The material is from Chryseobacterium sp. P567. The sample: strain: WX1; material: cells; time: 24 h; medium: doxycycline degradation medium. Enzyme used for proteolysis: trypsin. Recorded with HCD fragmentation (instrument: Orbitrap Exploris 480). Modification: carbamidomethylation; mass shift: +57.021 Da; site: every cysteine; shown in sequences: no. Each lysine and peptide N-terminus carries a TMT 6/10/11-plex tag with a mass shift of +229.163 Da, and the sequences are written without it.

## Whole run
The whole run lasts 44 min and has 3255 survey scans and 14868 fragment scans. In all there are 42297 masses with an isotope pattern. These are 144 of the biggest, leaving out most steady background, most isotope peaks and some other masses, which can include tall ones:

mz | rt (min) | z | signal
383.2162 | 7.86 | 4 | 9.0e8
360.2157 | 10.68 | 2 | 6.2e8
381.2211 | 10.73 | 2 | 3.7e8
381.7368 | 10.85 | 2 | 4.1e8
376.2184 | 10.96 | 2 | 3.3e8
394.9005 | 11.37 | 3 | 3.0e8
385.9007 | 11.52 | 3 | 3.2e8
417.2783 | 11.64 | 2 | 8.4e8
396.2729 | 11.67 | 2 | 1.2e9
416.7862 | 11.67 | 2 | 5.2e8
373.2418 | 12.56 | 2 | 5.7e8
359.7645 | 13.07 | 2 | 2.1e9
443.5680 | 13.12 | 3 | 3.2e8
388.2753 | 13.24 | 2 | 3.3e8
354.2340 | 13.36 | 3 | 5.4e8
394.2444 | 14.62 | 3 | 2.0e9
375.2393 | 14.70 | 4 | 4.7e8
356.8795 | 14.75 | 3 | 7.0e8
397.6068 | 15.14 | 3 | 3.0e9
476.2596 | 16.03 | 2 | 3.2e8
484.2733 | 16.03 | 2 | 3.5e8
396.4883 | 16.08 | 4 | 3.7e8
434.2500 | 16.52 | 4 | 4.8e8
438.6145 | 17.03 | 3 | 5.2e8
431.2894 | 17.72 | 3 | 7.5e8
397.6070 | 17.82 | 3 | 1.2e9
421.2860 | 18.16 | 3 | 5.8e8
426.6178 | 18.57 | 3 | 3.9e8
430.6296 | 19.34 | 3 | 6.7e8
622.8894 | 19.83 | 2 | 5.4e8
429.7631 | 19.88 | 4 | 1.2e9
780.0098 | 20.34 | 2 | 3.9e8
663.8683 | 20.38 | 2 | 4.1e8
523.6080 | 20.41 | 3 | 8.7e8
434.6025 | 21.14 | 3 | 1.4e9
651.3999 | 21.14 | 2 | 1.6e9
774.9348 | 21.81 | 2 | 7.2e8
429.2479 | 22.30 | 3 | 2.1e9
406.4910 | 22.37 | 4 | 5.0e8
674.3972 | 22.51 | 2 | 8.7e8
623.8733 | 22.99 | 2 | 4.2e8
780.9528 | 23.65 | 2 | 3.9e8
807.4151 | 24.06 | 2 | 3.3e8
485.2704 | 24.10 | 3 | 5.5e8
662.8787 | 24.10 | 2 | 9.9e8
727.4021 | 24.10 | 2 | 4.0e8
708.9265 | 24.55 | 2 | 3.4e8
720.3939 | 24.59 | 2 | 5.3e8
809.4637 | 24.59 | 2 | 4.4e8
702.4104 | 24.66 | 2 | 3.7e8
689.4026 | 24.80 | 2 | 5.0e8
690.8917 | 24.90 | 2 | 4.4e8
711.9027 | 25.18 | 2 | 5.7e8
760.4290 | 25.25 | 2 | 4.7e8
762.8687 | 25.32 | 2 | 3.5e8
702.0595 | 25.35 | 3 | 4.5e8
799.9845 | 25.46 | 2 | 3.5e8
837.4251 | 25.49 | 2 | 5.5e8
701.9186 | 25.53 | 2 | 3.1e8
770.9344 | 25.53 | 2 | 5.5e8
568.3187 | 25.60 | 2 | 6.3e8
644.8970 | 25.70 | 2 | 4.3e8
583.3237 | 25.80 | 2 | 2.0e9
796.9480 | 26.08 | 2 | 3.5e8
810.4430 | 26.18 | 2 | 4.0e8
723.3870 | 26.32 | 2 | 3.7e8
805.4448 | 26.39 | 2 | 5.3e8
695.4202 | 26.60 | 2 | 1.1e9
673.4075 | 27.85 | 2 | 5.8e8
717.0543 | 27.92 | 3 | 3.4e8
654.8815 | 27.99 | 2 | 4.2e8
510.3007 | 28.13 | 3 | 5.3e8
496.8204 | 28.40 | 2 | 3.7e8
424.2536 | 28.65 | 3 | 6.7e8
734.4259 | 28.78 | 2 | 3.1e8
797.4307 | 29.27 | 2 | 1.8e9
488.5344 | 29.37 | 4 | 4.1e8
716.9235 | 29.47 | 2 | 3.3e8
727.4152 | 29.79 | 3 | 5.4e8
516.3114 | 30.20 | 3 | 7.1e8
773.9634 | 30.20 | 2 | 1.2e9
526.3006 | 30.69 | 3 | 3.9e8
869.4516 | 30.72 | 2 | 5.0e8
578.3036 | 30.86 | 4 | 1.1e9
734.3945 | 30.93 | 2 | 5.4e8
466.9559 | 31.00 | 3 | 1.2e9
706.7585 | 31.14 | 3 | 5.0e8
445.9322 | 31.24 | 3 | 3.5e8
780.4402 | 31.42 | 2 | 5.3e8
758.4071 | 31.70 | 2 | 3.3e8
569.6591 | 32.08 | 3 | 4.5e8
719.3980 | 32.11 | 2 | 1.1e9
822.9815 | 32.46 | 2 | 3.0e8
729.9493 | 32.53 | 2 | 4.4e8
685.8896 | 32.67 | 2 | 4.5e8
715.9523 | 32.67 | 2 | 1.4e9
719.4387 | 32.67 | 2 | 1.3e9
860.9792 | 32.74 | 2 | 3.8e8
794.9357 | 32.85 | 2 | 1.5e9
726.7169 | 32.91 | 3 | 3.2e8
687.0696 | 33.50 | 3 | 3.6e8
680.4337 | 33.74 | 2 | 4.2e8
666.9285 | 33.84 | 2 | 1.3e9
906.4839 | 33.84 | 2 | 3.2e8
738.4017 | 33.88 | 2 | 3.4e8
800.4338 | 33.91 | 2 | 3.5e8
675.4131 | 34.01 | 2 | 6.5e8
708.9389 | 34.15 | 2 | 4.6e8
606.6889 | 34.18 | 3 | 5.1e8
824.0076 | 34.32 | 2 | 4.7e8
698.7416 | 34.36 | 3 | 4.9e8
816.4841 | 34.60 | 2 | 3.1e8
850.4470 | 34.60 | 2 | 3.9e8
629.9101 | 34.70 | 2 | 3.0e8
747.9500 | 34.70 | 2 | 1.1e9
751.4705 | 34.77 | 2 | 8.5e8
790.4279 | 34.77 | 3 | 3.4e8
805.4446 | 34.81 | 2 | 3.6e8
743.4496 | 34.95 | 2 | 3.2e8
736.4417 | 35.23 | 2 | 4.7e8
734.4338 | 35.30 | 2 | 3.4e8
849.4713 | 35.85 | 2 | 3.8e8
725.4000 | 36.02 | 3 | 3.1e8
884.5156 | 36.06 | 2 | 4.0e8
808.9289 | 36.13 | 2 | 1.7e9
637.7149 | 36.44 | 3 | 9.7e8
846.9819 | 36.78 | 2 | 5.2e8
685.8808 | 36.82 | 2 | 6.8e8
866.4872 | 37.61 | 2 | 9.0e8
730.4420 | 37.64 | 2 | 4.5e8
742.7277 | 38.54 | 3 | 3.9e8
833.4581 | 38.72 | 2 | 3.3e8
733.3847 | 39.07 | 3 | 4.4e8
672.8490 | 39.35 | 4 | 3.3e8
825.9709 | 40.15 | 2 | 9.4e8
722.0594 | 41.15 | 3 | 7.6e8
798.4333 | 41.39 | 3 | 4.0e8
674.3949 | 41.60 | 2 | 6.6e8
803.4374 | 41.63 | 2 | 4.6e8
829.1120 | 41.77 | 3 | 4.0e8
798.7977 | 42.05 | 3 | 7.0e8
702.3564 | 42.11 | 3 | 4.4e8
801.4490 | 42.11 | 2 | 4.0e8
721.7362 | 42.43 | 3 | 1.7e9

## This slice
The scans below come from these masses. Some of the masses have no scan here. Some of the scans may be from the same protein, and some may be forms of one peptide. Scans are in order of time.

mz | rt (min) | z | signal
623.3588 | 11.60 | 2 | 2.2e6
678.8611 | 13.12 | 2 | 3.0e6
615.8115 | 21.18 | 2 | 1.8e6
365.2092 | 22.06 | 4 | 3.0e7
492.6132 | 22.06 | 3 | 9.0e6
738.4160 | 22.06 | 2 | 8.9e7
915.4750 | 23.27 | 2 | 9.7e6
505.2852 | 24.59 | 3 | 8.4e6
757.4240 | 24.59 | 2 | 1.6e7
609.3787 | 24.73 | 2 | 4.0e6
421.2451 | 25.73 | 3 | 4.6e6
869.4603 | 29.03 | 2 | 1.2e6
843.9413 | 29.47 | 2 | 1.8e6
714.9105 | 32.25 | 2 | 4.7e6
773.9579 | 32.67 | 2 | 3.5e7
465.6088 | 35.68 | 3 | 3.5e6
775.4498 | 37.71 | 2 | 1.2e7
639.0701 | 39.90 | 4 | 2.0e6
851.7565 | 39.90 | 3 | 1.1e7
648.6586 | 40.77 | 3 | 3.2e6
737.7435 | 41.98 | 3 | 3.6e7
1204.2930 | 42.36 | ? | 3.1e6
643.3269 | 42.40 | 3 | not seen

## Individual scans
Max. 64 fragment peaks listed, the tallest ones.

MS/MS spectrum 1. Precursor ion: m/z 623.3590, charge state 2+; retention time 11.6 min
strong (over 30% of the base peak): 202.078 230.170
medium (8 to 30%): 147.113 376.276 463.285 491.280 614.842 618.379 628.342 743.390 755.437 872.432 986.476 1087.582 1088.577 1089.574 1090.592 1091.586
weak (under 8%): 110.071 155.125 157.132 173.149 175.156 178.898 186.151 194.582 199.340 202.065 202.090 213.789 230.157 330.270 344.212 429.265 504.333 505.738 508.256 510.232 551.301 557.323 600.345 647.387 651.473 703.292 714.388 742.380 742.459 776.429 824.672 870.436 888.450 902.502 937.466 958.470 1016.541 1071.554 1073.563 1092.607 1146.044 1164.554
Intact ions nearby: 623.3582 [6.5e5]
Top candidate: GGFHNQK (prob. 65%)
Protein: Glyoxylate/hydroxypyruvate reductase B (EU348_10285, A0A411DMG2, Chryseobacterium indologenes), if the peptide is right
Ion assignments: 376.276 y1, 504.333 y2, 618.379 y3, 755.437 y4, 902.502 y5, 344.212 b2, 491.280 b3, 628.342 b4, 742.380 b5, 870.436 b6, 463.285 a3, 600.345 a4, 714.388 a5, 614.842 p-NH3 2+, 110.071 immonium H, 230.170 intact tag

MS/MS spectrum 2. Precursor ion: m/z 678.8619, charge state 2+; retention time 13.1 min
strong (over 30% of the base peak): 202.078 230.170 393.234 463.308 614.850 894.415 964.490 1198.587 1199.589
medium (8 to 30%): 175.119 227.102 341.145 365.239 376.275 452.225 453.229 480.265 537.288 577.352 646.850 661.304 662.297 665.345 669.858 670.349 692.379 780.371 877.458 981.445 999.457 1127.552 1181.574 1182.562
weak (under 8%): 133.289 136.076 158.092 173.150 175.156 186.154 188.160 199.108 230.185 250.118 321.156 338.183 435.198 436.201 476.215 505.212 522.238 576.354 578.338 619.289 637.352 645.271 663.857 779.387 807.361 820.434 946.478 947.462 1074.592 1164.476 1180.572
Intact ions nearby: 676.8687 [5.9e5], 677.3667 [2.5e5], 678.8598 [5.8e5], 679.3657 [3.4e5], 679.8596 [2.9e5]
Top candidate: YSGQNN(+0.98)SK (prob. 80%) or YSGQN(+0.98)NSK (prob. 15%)
Protein: TonB-dependent receptor (EU348_11260, A0A411DN59, Chryseobacterium indologenes)
Ion assignments (top candidate): 376.275 y1, 463.308 y2, 578.338 y3, 692.379 y4, 820.434 y5, 877.458 y6, 964.490 y7, 393.234 b1, 480.265 b2, 537.288 b3, 665.345 b4, 779.387 b5, 894.415 b6, 981.445 b7, 338.183 y4-NH3 2+, 946.478 y7-H2O, 947.462 y7-NH3, 365.239 a1, 637.352 a4, 669.858 p-H2O 2+, 670.349 p-NH3 2+, 136.076 immonium Y, 230.170 intact tag

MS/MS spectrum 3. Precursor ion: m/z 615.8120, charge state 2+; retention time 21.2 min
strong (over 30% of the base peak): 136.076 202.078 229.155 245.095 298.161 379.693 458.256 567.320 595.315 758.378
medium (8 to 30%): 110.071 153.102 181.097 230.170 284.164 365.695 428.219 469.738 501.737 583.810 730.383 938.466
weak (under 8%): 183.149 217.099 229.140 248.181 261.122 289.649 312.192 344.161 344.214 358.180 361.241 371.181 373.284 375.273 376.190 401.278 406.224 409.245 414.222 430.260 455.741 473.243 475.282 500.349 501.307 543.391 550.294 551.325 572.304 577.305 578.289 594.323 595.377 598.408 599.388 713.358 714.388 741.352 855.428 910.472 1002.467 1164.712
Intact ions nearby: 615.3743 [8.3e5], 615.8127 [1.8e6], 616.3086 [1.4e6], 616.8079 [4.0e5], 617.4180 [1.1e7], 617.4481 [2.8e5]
Top candidate: NNHYPM(+15.99)PL (prob. 99%)
Protein: Aspartate-semialdehyde dehydrogenase (asd, A0AAD0YXN7, Chryseobacterium indologenes)
Ion assignments: 229.155 y2, 376.190 y3, 473.243 y4, 344.214 b1, 458.256 b2, 595.315 b3, 758.378 b4, 379.693 b4 2+, 855.428 b5, 428.219 b5 2+, 1002.467 b6, 501.737 b6 2+, 312.192 y3-CH4SO, 358.180 y3-H2O, 409.245 y4-CH4SO, 572.304 y5-CH4SO, 577.305 b3-H2O, 578.289 b3-NH3, 741.352 b4-NH3, 371.181 b4-NH3 2+, 938.466 b6-CH4SO, 430.260 a2, 567.320 a3, 730.383 a4, 583.810 p-CH4SO 2+, 217.099 PM(+15.99)-CO internal, 245.095 PM(+15.99) internal, 261.122 YP internal, 110.071 immonium H, 136.076 immonium Y, 230.170 intact tag

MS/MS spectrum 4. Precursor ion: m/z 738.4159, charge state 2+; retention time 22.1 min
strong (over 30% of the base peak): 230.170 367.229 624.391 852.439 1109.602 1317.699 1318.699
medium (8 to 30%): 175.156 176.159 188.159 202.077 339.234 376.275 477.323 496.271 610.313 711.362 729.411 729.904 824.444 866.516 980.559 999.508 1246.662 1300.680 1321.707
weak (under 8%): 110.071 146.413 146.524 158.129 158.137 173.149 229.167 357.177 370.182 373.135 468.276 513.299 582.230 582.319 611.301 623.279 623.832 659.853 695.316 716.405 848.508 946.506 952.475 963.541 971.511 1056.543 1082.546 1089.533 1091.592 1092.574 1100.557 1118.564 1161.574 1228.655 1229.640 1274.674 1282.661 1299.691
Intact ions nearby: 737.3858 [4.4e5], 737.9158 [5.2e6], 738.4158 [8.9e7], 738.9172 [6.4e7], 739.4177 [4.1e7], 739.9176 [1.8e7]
Top candidate: HENEIFTK (prob. 99%)
Protein: DNA-binding protein (AOB46_18945, A0A0N0ZV13, Chryseobacterium indologenes)
Ion assignments: 376.275 y1, 477.323 y2, 624.391 y3, 866.516 y5, 980.559 y6, 1109.602 y7, 367.229 b1, 496.271 b2, 610.313 b3, 370.182 b4 2+, 852.439 b5, 999.508 b6, 1100.557 b7, 848.508 y5-H2O, 963.541 y6-NH3, 1091.592 y7-H2O, 1092.574 y7-NH3, 1082.546 b7-H2O, 339.234 a1, 468.276 a2, 582.319 a3, 824.444 a5, 971.511 a6, 729.411 p-H2O 2+, 729.904 p-NH3 2+, 357.177 NEI internal, 373.135 ENE internal, 110.071 immonium H, 230.170 intact tag

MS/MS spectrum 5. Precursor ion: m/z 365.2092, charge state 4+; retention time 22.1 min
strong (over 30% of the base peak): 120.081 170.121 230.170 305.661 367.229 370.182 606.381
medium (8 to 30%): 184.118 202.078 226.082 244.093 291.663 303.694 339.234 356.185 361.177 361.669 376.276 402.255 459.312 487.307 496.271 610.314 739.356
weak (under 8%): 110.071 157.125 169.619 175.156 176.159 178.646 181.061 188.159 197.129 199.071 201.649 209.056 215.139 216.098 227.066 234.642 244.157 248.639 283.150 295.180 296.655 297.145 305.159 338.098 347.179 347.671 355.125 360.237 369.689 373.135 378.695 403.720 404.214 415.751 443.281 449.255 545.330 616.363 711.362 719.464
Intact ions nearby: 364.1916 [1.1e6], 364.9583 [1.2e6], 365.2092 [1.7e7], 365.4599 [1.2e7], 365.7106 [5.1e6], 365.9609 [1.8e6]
Compared with scan 4, this peptide measures about 18.01 Da lighter. Recurring here: that scan's b1, b2, b3, b4 2+ and y1. Shifted by that mass: that scan's y2 to 459.312, y3 to 606.381.
Top candidate: HENEIFT(-18.01)K (prob. 90%)
Protein: DNA-binding protein (AOB46_18945, A0A0N0ZV13, Chryseobacterium indologenes)
Ion assignments: 376.276 y1, 459.312 y2, 606.381 y3, 303.694 y3 2+, 719.464 y4, 360.237 y4 2+, 367.229 b1, 184.118 b1 2+, 496.271 b2, 248.639 b2 2+, 610.314 b3, 305.661 b3 2+, 739.356 b4, 370.182 b4 2+, 295.180 y3-NH3 2+, 415.751 y5-H2O 2+, 296.655 b3-H2O 2+, 297.145 b3-NH3 2+, 361.177 b4-H2O 2+, 361.669 b4-NH3 2+, 339.234 a1, 711.362 a4, 216.098 EN-CO internal, 226.082 EN-H2O internal, 244.093 EN internal, 355.125 ENE-H2O internal, 373.135 ENE internal, 110.071 immonium H, 120.081 immonium F, 230.170 intact tag

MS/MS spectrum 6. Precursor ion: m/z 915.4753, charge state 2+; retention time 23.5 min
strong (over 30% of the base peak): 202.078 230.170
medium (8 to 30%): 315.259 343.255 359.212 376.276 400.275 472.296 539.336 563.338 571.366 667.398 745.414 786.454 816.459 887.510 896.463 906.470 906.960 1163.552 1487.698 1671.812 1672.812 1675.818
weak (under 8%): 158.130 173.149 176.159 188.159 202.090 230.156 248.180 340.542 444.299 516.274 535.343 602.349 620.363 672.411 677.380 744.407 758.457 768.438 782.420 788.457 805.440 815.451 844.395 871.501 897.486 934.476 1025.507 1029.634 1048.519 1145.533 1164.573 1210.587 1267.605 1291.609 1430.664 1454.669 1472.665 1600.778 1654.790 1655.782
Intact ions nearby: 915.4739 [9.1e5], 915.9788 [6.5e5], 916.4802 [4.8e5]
Top candidate: IGYGGQENDQYK (prob. 99%)
Protein: TonB-dependent receptor (EU348_11260, A0A411DN59, Chryseobacterium indologenes)
Ion assignments: 376.276 y1, 539.336 y2, 667.398 y3, 782.420 y4, 896.463 y5, 1025.507 y6, 1210.587 y8, 1267.605 y9, 1430.664 y10, 1487.698 y11, 343.255 b1, 400.275 b2, 563.338 b3, 620.363 b4, 677.380 b5, 805.440 b6, 934.476 b7, 1048.519 b8, 1163.552 b9, 1291.609 b10, 1454.669 b11, 602.349 b4-H2O, 1145.533 b9-H2O, 315.259 a1, 535.343 a3, 906.470 p-H2O 2+, 906.960 p-NH3 2+, 230.170 intact tag

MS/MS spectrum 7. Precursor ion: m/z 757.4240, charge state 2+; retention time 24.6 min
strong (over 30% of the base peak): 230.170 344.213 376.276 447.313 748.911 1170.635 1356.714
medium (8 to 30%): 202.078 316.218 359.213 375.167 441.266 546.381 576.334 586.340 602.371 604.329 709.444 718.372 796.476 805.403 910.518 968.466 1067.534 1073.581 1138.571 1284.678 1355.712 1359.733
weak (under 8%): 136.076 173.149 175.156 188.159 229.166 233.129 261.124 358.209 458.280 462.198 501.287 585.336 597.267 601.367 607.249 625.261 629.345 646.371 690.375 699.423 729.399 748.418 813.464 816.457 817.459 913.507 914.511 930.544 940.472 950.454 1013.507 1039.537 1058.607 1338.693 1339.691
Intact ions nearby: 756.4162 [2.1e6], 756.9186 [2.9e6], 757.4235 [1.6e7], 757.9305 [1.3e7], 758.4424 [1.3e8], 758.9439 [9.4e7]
Top candidate: NPYNSYVAK (prob. 99%)
Protein: ABC transporter ATP-binding protein (CRDW_35490, A0ABM8KAV7, Chryseobacterium gambrini)
Ion assignments: 376.276 y1, 447.313 y2, 546.381 y3, 709.444 y4, 796.476 y5, 910.518 y6, 1073.581 y7, 1170.635 y8, 344.213 b1, 441.266 b2, 604.329 b3, 718.372 b4, 805.403 b5, 968.466 b6, 1067.534 b7, 1138.571 b8, 950.454 b6-H2O, 316.218 a1, 576.334 a3, 690.375 a4, 940.472 a6, 1039.537 a7, 748.418 p-H2O 2+, 748.911 p-NH3 2+, 233.129 PY-CO internal, 261.124 PY internal, 375.167 PYN internal, 462.198 PYNS internal, 625.261 PYNSY internal, 136.076 immonium Y, 230.170 intact tag

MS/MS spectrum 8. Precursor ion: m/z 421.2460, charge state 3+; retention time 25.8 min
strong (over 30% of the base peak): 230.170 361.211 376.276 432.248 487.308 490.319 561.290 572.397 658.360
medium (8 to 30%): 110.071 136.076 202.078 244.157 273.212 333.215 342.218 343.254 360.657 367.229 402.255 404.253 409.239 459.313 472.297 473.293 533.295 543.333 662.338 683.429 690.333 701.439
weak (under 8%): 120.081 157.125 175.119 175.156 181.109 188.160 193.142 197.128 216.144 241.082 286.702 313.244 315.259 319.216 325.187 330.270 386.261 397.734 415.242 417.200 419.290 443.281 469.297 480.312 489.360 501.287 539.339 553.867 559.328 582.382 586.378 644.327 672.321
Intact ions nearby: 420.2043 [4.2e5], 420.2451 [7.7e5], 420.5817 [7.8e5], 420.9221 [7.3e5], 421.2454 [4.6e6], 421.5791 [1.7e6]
Top candidate: MAEELT(-18.01)K (prob. 90%)
Protein: UvrABC system protein B (uvrB, A0A1Z3W6K2, Chryseobacterium indologenes)
Ion assignments: 376.276 y1, 459.313 y2, 572.397 y3, 286.702 y3 2+, 701.439 y4, 361.211 b1, 432.248 b2, 561.290 b3, 690.333 b4, 683.429 y4-H2O, 342.218 y4-H2O 2+, 672.321 b4-H2O, 333.215 a1, 404.253 a2, 533.295 a3, 662.338 a4, 415.242 p-H2O 3+, 197.128 LT(-18.01) internal, 230.170 intact tag

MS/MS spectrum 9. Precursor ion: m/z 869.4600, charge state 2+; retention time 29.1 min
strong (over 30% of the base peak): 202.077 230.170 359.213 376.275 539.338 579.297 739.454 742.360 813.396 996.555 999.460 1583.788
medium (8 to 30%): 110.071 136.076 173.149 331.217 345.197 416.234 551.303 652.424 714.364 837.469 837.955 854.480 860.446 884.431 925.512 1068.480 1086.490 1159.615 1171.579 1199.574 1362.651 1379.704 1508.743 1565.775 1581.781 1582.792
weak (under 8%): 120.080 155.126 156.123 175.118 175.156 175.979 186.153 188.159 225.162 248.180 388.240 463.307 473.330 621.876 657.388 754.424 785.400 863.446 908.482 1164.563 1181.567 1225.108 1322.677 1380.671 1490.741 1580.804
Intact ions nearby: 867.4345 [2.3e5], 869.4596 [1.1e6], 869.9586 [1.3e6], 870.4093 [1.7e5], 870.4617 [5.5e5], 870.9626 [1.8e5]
Top candidate: EGYYAADSIYK (prob. 99%)
Protein: Glycerol-3-phosphate dehydrogenase (EU348_14760, A0A411DU34, Chryseobacterium indologenes)
Ion assignments: 376.275 y1, 539.338 y2, 652.424 y3, 739.454 y4, 854.480 y5, 925.512 y6, 996.555 y7, 1159.615 y8, 1322.677 y9, 1379.704 y10, 359.213 b1, 416.234 b2, 579.297 b3, 742.360 b4, 813.396 b5, 884.431 b6, 999.460 b7, 1086.490 b8, 1199.574 b9, 1362.651 b10, 1068.480 b8-H2O, 1181.567 b9-H2O, 331.217 a1, 388.240 a2, 551.303 a3, 714.364 a4, 785.400 a5, 1171.579 a9, 860.446 p-H2O 2+, 136.076 immonium Y, 230.170 intact tag

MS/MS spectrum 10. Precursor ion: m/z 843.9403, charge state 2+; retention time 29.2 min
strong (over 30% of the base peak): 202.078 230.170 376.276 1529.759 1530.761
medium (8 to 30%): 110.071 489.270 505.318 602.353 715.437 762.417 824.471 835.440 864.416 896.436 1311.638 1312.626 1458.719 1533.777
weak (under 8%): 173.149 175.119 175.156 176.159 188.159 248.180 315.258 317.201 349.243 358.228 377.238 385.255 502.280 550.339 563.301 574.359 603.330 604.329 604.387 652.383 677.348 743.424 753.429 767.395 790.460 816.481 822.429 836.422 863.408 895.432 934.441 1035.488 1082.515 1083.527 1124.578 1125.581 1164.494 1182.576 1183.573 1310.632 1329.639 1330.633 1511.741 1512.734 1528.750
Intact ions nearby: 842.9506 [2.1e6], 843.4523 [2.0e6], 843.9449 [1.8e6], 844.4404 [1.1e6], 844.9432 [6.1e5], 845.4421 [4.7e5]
Top candidate: FGENGEATFEK (prob. 99%)
Protein: DNA-binding protein (AOB46_18945, A0A0N0ZV13, Chryseobacterium indologenes)
Ion assignments: 376.276 y1, 505.318 y2, 652.383 y3, 753.429 y4, 824.471 y5, 1124.578 y8, 1310.632 y10, 377.238 b1, 563.301 b3, 677.348 b4, 863.408 b6, 934.441 b7, 1035.488 b8, 1182.576 b9, 349.243 a1, 835.440 p-NH3 2+, 230.170 intact tag, 1125.581 y8 iso1, 1183.573 b9 iso1

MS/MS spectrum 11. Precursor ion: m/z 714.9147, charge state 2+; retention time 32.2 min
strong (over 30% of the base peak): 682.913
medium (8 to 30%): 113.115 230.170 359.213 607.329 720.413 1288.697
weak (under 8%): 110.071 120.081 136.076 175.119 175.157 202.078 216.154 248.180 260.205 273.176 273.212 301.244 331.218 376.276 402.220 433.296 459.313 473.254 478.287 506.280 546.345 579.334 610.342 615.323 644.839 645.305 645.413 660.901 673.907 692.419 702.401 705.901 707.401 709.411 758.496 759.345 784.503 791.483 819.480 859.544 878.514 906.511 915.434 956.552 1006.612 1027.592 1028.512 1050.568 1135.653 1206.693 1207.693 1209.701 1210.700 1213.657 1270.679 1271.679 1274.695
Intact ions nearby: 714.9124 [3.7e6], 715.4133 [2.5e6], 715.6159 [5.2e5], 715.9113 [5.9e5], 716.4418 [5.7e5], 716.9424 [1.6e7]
Top candidate: EFTIVSM(+15.99)K (prob. 90%)
Protein: Aspartate-semialdehyde dehydrogenase (asd, A0AAD0YXN7, Chryseobacterium indologenes)
Ion assignments: 376.276 y1, 610.342 y3, 709.411 y4, 359.213 b1, 506.280 b2, 607.329 b3, 720.413 b4, 819.480 b5, 906.511 b6, 459.313 y2-CH4SO, 546.345 y3-CH4SO, 645.413 y4-CH4SO, 758.496 y5-CH4SO, 859.544 y6-CH4SO, 1006.612 y7-CH4SO, 702.401 b4-H2O, 331.218 a1, 478.287 a2, 579.334 a3, 692.419 a4, 791.483 a5, 878.514 a6, 682.913 p-CH4SO 2+, 705.901 p-H2O 2+, 120.081 immonium F, 230.170 intact tag

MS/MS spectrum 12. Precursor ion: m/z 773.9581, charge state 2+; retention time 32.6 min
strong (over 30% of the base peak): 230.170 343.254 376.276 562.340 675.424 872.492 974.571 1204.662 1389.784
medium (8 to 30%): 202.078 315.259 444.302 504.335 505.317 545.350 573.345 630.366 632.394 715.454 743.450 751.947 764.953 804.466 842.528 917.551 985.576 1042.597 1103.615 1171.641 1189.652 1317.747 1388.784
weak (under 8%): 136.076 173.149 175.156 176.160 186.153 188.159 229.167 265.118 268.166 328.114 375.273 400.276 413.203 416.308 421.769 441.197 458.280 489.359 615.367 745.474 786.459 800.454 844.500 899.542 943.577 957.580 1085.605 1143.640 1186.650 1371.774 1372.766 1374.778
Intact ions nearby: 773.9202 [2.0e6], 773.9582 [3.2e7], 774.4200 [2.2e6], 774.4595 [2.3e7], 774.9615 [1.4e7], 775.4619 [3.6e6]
Top candidate: LTEGIEIGEK (prob. 99%)
Protein: UvrABC system protein B (uvrB, A0A1Z3W6K2, Chryseobacterium indologenes)
Ion assignments: 376.276 y1, 505.317 y2, 562.340 y3, 675.424 y4, 804.466 y5, 917.551 y6, 974.571 y7, 1103.615 y8, 1204.662 y9, 343.254 b1, 444.302 b2, 573.345 b3, 630.366 b4, 743.450 b5, 872.492 b6, 985.576 b7, 1042.597 b8, 1171.641 b9, 786.459 y5-H2O, 899.542 y6-H2O, 1085.605 y8-H2O, 1186.650 y9-H2O, 315.259 a1, 416.308 a2, 545.350 a3, 715.454 a5, 844.500 a6, 957.580 a7, 1143.640 a9, 764.953 p-H2O 2+, 230.170 intact tag

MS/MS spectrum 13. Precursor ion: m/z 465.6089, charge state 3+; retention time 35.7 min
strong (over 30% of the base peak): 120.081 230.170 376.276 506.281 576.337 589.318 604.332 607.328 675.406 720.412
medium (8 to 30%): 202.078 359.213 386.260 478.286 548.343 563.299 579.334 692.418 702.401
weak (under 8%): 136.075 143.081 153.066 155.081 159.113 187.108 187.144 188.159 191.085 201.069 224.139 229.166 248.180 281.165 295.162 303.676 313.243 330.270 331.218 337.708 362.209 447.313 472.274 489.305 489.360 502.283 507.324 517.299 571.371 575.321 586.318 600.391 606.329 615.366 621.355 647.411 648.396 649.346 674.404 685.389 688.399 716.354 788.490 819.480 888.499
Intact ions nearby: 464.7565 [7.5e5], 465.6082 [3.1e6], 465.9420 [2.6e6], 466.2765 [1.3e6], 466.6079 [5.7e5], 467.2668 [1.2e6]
Against scan 11, this peptide measures about 34.01 Da lighter. The peaks in common include that scan's b1, b2, b3, b4, b5 and y1. Shifted by that mass: that scan's y3 to 576.337, y4 to 675.406.
Top candidate: EFTIVS(-18.01)MK (prob. 85%)
Protein: Aspartate-semialdehyde dehydrogenase (asd, A0AAD0YXN7, Chryseobacterium indologenes)
Ion assignments: 376.276 y1, 576.337 y3, 675.406 y4, 788.490 y5, 359.213 b1, 506.281 b2, 607.328 b3, 720.412 b4, 819.480 b5, 888.499 b6, 489.305 y2-H2O, 589.318 b3-H2O, 702.401 b4-H2O, 331.218 a1, 478.286 a2, 579.334 a3, 692.418 a4, 201.069 S(-18.01)M internal, 362.209 FTI internal, 120.081 immonium F, 230.170 intact tag

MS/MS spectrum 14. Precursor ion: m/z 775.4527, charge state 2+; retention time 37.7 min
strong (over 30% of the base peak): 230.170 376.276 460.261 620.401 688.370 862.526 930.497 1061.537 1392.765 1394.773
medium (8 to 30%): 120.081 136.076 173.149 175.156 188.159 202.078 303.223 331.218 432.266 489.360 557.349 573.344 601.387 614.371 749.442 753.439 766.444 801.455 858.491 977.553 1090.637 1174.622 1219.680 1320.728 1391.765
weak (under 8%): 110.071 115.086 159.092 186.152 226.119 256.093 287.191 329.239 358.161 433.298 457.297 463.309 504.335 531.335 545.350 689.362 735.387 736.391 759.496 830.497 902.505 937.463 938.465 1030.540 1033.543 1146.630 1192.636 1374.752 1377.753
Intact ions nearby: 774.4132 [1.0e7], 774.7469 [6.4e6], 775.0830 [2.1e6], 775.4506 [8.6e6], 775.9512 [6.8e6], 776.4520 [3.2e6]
Top candidate: TELDLEMIK (prob. 99%)
Protein: UvrABC system protein B (uvrB, A0A1Z3W6K2, Chryseobacterium indologenes)
Ion assignments: 376.276 y1, 489.360 y2, 620.401 y3, 749.442 y4, 862.526 y5, 977.553 y6, 1090.637 y7, 1219.680 y8, 331.218 b1, 460.261 b2, 573.344 b3, 688.370 b4, 801.455 b5, 930.497 b6, 1061.537 b7, 1174.622 b8, 303.223 a1, 432.266 a2, 545.350 a3, 902.505 a6, 1033.543 a7, 1146.630 a8, 766.444 p-H2O 2+, 358.161 ELD internal, 230.170 intact tag

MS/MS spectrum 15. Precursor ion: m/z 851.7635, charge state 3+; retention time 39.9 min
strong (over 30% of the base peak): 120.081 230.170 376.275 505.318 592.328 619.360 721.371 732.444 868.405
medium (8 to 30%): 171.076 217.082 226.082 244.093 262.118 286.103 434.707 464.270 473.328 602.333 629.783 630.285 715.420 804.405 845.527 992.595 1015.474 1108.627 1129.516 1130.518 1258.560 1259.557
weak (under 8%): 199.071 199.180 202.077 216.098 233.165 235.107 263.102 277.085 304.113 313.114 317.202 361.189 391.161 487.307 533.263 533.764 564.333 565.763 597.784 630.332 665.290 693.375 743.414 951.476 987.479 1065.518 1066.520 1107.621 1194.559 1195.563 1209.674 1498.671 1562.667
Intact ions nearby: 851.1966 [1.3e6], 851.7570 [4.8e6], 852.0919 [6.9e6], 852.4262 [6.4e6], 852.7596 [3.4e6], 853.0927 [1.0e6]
Top candidate: SFQEM(+15.99)FNESTDFIINEK (prob. 90%)
Protein: DNA-binding protein (AOB46_18945, A0A0N0ZV13, Chryseobacterium indologenes)
Ion assignments: 376.275 y1, 505.318 y2, 619.360 y3, 732.444 y4, 845.527 y5, 992.595 y6, 1107.621 y7, 317.202 b1, 464.270 b2, 592.328 b3, 721.371 b4, 868.405 b5, 1015.474 b6, 1129.516 b7, 1258.560 b8, 487.307 y2-H2O, 602.333 y3-NH3, 715.420 y4-NH3, 804.405 b5-CH4SO, 951.476 b6-CH4SO, 1065.518 b7-CH4SO, 1194.559 b8-CH4SO, 564.333 a3, 693.375 a4, 987.479 a6, 199.071 ES-H2O internal, 216.098 NE-CO internal, 217.082 ES internal, 226.082 NE-H2O internal, 235.107 DF-CO internal, 244.093 NE internal, 262.118 FN internal, 263.102 DF internal, 277.085 EM(+15.99) internal, 286.103 STD-H2O internal, 304.113 STD internal, 391.161 FNE internal, 120.081 immonium F, 230.170 intact tag, 1066.520 b7-CH4SO iso1, 1108.627 y7 iso1, 1130.518 b7 iso1, 1195.563 b8-CH4SO iso1, 1259.557 b8 iso1

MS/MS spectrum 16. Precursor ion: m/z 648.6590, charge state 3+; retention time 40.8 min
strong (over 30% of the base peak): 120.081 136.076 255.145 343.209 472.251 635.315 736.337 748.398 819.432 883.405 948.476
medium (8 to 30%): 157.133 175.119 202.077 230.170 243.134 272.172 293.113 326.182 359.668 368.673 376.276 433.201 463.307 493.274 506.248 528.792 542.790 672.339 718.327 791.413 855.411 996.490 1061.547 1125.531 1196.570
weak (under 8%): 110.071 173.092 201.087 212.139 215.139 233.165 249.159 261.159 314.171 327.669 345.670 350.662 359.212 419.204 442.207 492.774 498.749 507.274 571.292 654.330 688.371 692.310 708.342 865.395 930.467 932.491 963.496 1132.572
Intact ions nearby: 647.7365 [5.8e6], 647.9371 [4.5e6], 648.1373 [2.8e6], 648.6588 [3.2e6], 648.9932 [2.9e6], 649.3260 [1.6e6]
Top candidate: EM(+15.99)ETFLEAIYEAPR (prob. 99%)
Protein: Glycerol-3-phosphate dehydrogenase (EU348_14760, A0A411DU34, Chryseobacterium indologenes)
Ion assignments: 175.119 y1, 272.172 y2, 343.209 y3, 472.251 y4, 635.315 y5, 748.398 y6, 819.432 y7, 948.476 y8, 359.212 b1, 506.248 b2, 736.337 b4, 883.405 b5, 996.490 b6, 1125.531 b7, 1196.570 b8, 255.145 y2-NH3, 326.182 y3-NH3, 930.467 y8-H2O, 571.292 b3-CH4SO, 672.339 b4-CH4SO, 718.327 b4-H2O, 865.395 b5-H2O, 932.491 b6-CH4SO, 1132.572 b8-CH4SO, 708.342 a4, 855.411 a5, 173.092 EA-CO internal, 201.087 EA internal, 215.139 LE-CO internal, 233.165 FL-CO internal, 243.134 LE internal, 261.159 FL internal, 293.113 YE internal, 314.171 LEA internal, 120.081 immonium F, 136.076 immonium Y, 230.170 intact tag

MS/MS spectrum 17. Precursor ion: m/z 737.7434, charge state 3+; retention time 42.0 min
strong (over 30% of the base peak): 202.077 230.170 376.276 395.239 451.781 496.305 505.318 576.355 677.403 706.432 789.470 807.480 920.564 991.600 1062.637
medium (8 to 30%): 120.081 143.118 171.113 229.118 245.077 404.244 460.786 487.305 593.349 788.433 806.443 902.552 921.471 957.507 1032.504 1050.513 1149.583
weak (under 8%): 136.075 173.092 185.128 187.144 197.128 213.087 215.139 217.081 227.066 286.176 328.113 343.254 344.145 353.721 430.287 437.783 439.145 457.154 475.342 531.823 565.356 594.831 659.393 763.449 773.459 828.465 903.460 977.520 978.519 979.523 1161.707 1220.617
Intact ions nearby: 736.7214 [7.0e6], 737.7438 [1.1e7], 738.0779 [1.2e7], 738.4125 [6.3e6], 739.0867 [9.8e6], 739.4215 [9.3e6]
Top candidate: LSYLTIAAVEDETAEK (prob. 99%)
Protein: Glycerol-3-phosphate dehydrogenase (EU348_14760, A0A411DU34, Chryseobacterium indologenes)
Ion assignments: 376.276 y1, 505.318 y2, 576.355 y3, 677.403 y4, 806.443 y5, 921.471 y6, 1050.513 y7, 1149.583 y8, 1220.617 y9, 343.254 b1, 430.287 b2, 593.349 b3, 706.432 b4, 807.480 b5, 920.564 b6, 991.600 b7, 1062.637 b8, 1161.707 b9, 487.305 y2-H2O, 659.393 y4-H2O, 788.433 y5-H2O, 903.460 y6-H2O, 1032.504 y7-H2O, 789.470 b5-H2O, 902.552 b6-H2O, 565.356 a3, 143.118 AV-CO internal, 171.113 AV internal, 173.092 TA internal, 185.128 IA internal, 187.144 LT-CO internal, 197.128 LT-H2O internal, 215.139 LT internal, 217.081 ED-CO internal, 227.066 ED-H2O internal, 229.118 VE internal, 245.077 ED internal, 286.176 TIA internal, 344.145 VED internal, 136.075 immonium Y, 230.170 intact tag

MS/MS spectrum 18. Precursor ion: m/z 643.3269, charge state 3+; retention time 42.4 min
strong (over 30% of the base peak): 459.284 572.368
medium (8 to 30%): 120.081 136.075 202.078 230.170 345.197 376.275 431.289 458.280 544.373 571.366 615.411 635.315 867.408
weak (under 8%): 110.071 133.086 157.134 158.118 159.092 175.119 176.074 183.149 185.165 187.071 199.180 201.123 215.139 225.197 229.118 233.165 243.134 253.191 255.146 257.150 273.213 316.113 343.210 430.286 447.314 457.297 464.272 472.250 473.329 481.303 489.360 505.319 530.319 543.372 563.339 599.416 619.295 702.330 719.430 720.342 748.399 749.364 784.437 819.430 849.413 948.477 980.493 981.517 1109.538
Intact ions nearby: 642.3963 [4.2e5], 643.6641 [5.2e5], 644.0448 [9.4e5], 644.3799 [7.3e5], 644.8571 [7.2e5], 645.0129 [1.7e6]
Against scan 16, this peptide measures about 16.00 Da lighter. Shared peaks include that scan's y1, y3, y4, y5, y6, y7 and y8. Shifted by that mass: that scan's b4 to 720.342, b5 to 867.408, b6 to 980.493, b7 to 1109.538.
Top candidate: EMETFLEAIYEAPR (prob. 99%)
Protein: Glycerol-3-phosphate dehydrogenase (EU348_14760, A0A411DU34, Chryseobacterium indologenes)
Ion assignments: 175.119 y1, 343.210 y3, 472.250 y4, 635.315 y5, 748.399 y6, 819.430 y7, 948.477 y8, 619.295 b3, 720.342 b4, 867.408 b5, 980.493 b6, 1109.538 b7, 255.146 y2-NH3, 702.330 b4-H2O, 120.081 immonium F, 136.075 immonium Y, 230.170 intact tag

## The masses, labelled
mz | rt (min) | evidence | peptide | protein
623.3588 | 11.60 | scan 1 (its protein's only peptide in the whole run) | GGFHNQK (uncertain) | Glyoxylate/hydroxypyruvate reductase B (A0A411DMG2), if the peptide is right (rests on one peptide)
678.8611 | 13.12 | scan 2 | YSGQNN(+0.98)SK (site uncertain) | TonB-dependent receptor (A0A411DN59)
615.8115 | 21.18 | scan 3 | NNHYPM(+15.99)PL | asd
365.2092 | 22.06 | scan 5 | HENEIFT(-18.01)K | DNA-binding protein (A0A0N0ZV13)
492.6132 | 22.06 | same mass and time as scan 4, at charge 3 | HENEIFTK | DNA-binding protein (A0A0N0ZV13)
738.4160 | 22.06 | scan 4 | HENEIFTK | DNA-binding protein (A0A0N0ZV13)
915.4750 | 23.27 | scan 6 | IGYGGQENDQYK | TonB-dependent receptor (A0A411DN59)
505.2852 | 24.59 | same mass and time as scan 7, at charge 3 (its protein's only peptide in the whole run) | NPYNSYVAK | ABC transporter ATP-binding protein (A0ABM8KAV7) (rests on one peptide)
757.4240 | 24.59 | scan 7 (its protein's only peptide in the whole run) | NPYNSYVAK | ABC transporter ATP-binding protein (A0ABM8KAV7) (rests on one peptide)
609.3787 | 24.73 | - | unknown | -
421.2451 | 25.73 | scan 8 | MAEELT(-18.01)K | uvrB
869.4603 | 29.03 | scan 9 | EGYYAADSIYK | Glycerol-3-phosphate dehydrogenase (A0A411DU34)
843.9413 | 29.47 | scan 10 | FGENGEATFEK | DNA-binding protein (A0A0N0ZV13)
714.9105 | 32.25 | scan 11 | EFTIVSM(+15.99)K | asd
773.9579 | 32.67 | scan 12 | LTEGIEIGEK | uvrB
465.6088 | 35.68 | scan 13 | EFTIVS(-18.01)MK | asd
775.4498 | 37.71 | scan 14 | TELDLEMIK | uvrB
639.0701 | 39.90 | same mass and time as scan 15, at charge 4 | SFQEM(+15.99)FNESTDFIINEK | DNA-binding protein (A0A0N0ZV13)
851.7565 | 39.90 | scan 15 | SFQEM(+15.99)FNESTDFIINEK | DNA-binding protein (A0A0N0ZV13)
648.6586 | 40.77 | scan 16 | EM(+15.99)ETFLEAIYEAPR | Glycerol-3-phosphate dehydrogenase (A0A411DU34)
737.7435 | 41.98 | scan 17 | LSYLTIAAVEDETAEK | Glycerol-3-phosphate dehydrogenase (A0A411DU34)
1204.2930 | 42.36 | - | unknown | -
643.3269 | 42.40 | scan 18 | EMETFLEAIYEAPR | Glycerol-3-phosphate dehydrogenase (A0A411DU34)

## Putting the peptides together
- Scans 2 and 6: 2 peptides of TonB-dependent receptor (EU348_11260, A0A411DN59, Chryseobacterium indologenes). These scans cover residues 264-275 and 555-562 of its 745 residues.
- Scans 3, 11 and 13: 2 peptides of Aspartate-semialdehyde dehydrogenase (asd, A0AAD0YXN7, Chryseobacterium indologenes). These scans cover residues 49-56 and 270-277 of its 330 residues.
- Scans 4, 5, 10 and 15: 3 peptides of DNA-binding protein (AOB46_18945, A0A0N0ZV13, Chryseobacterium indologenes). These scans cover residues 8-15, 47-57 and 69-85 of its 111 residues.
- Scans 8, 12 and 14: 3 peptides of UvrABC system protein B (uvrB, A0A1Z3W6K2, Chryseobacterium indologenes). These scans cover residues 22-31, 288-296 and 456-462 of its 663 residues.
- Scans 9, 16, 17 and 18: 3 peptides of Glycerol-3-phosphate dehydrogenase (EU348_14760, A0A411DU34, Chryseobacterium indologenes). These scans cover residues 166-181, 239-252 and 299-309 of its 346 residues.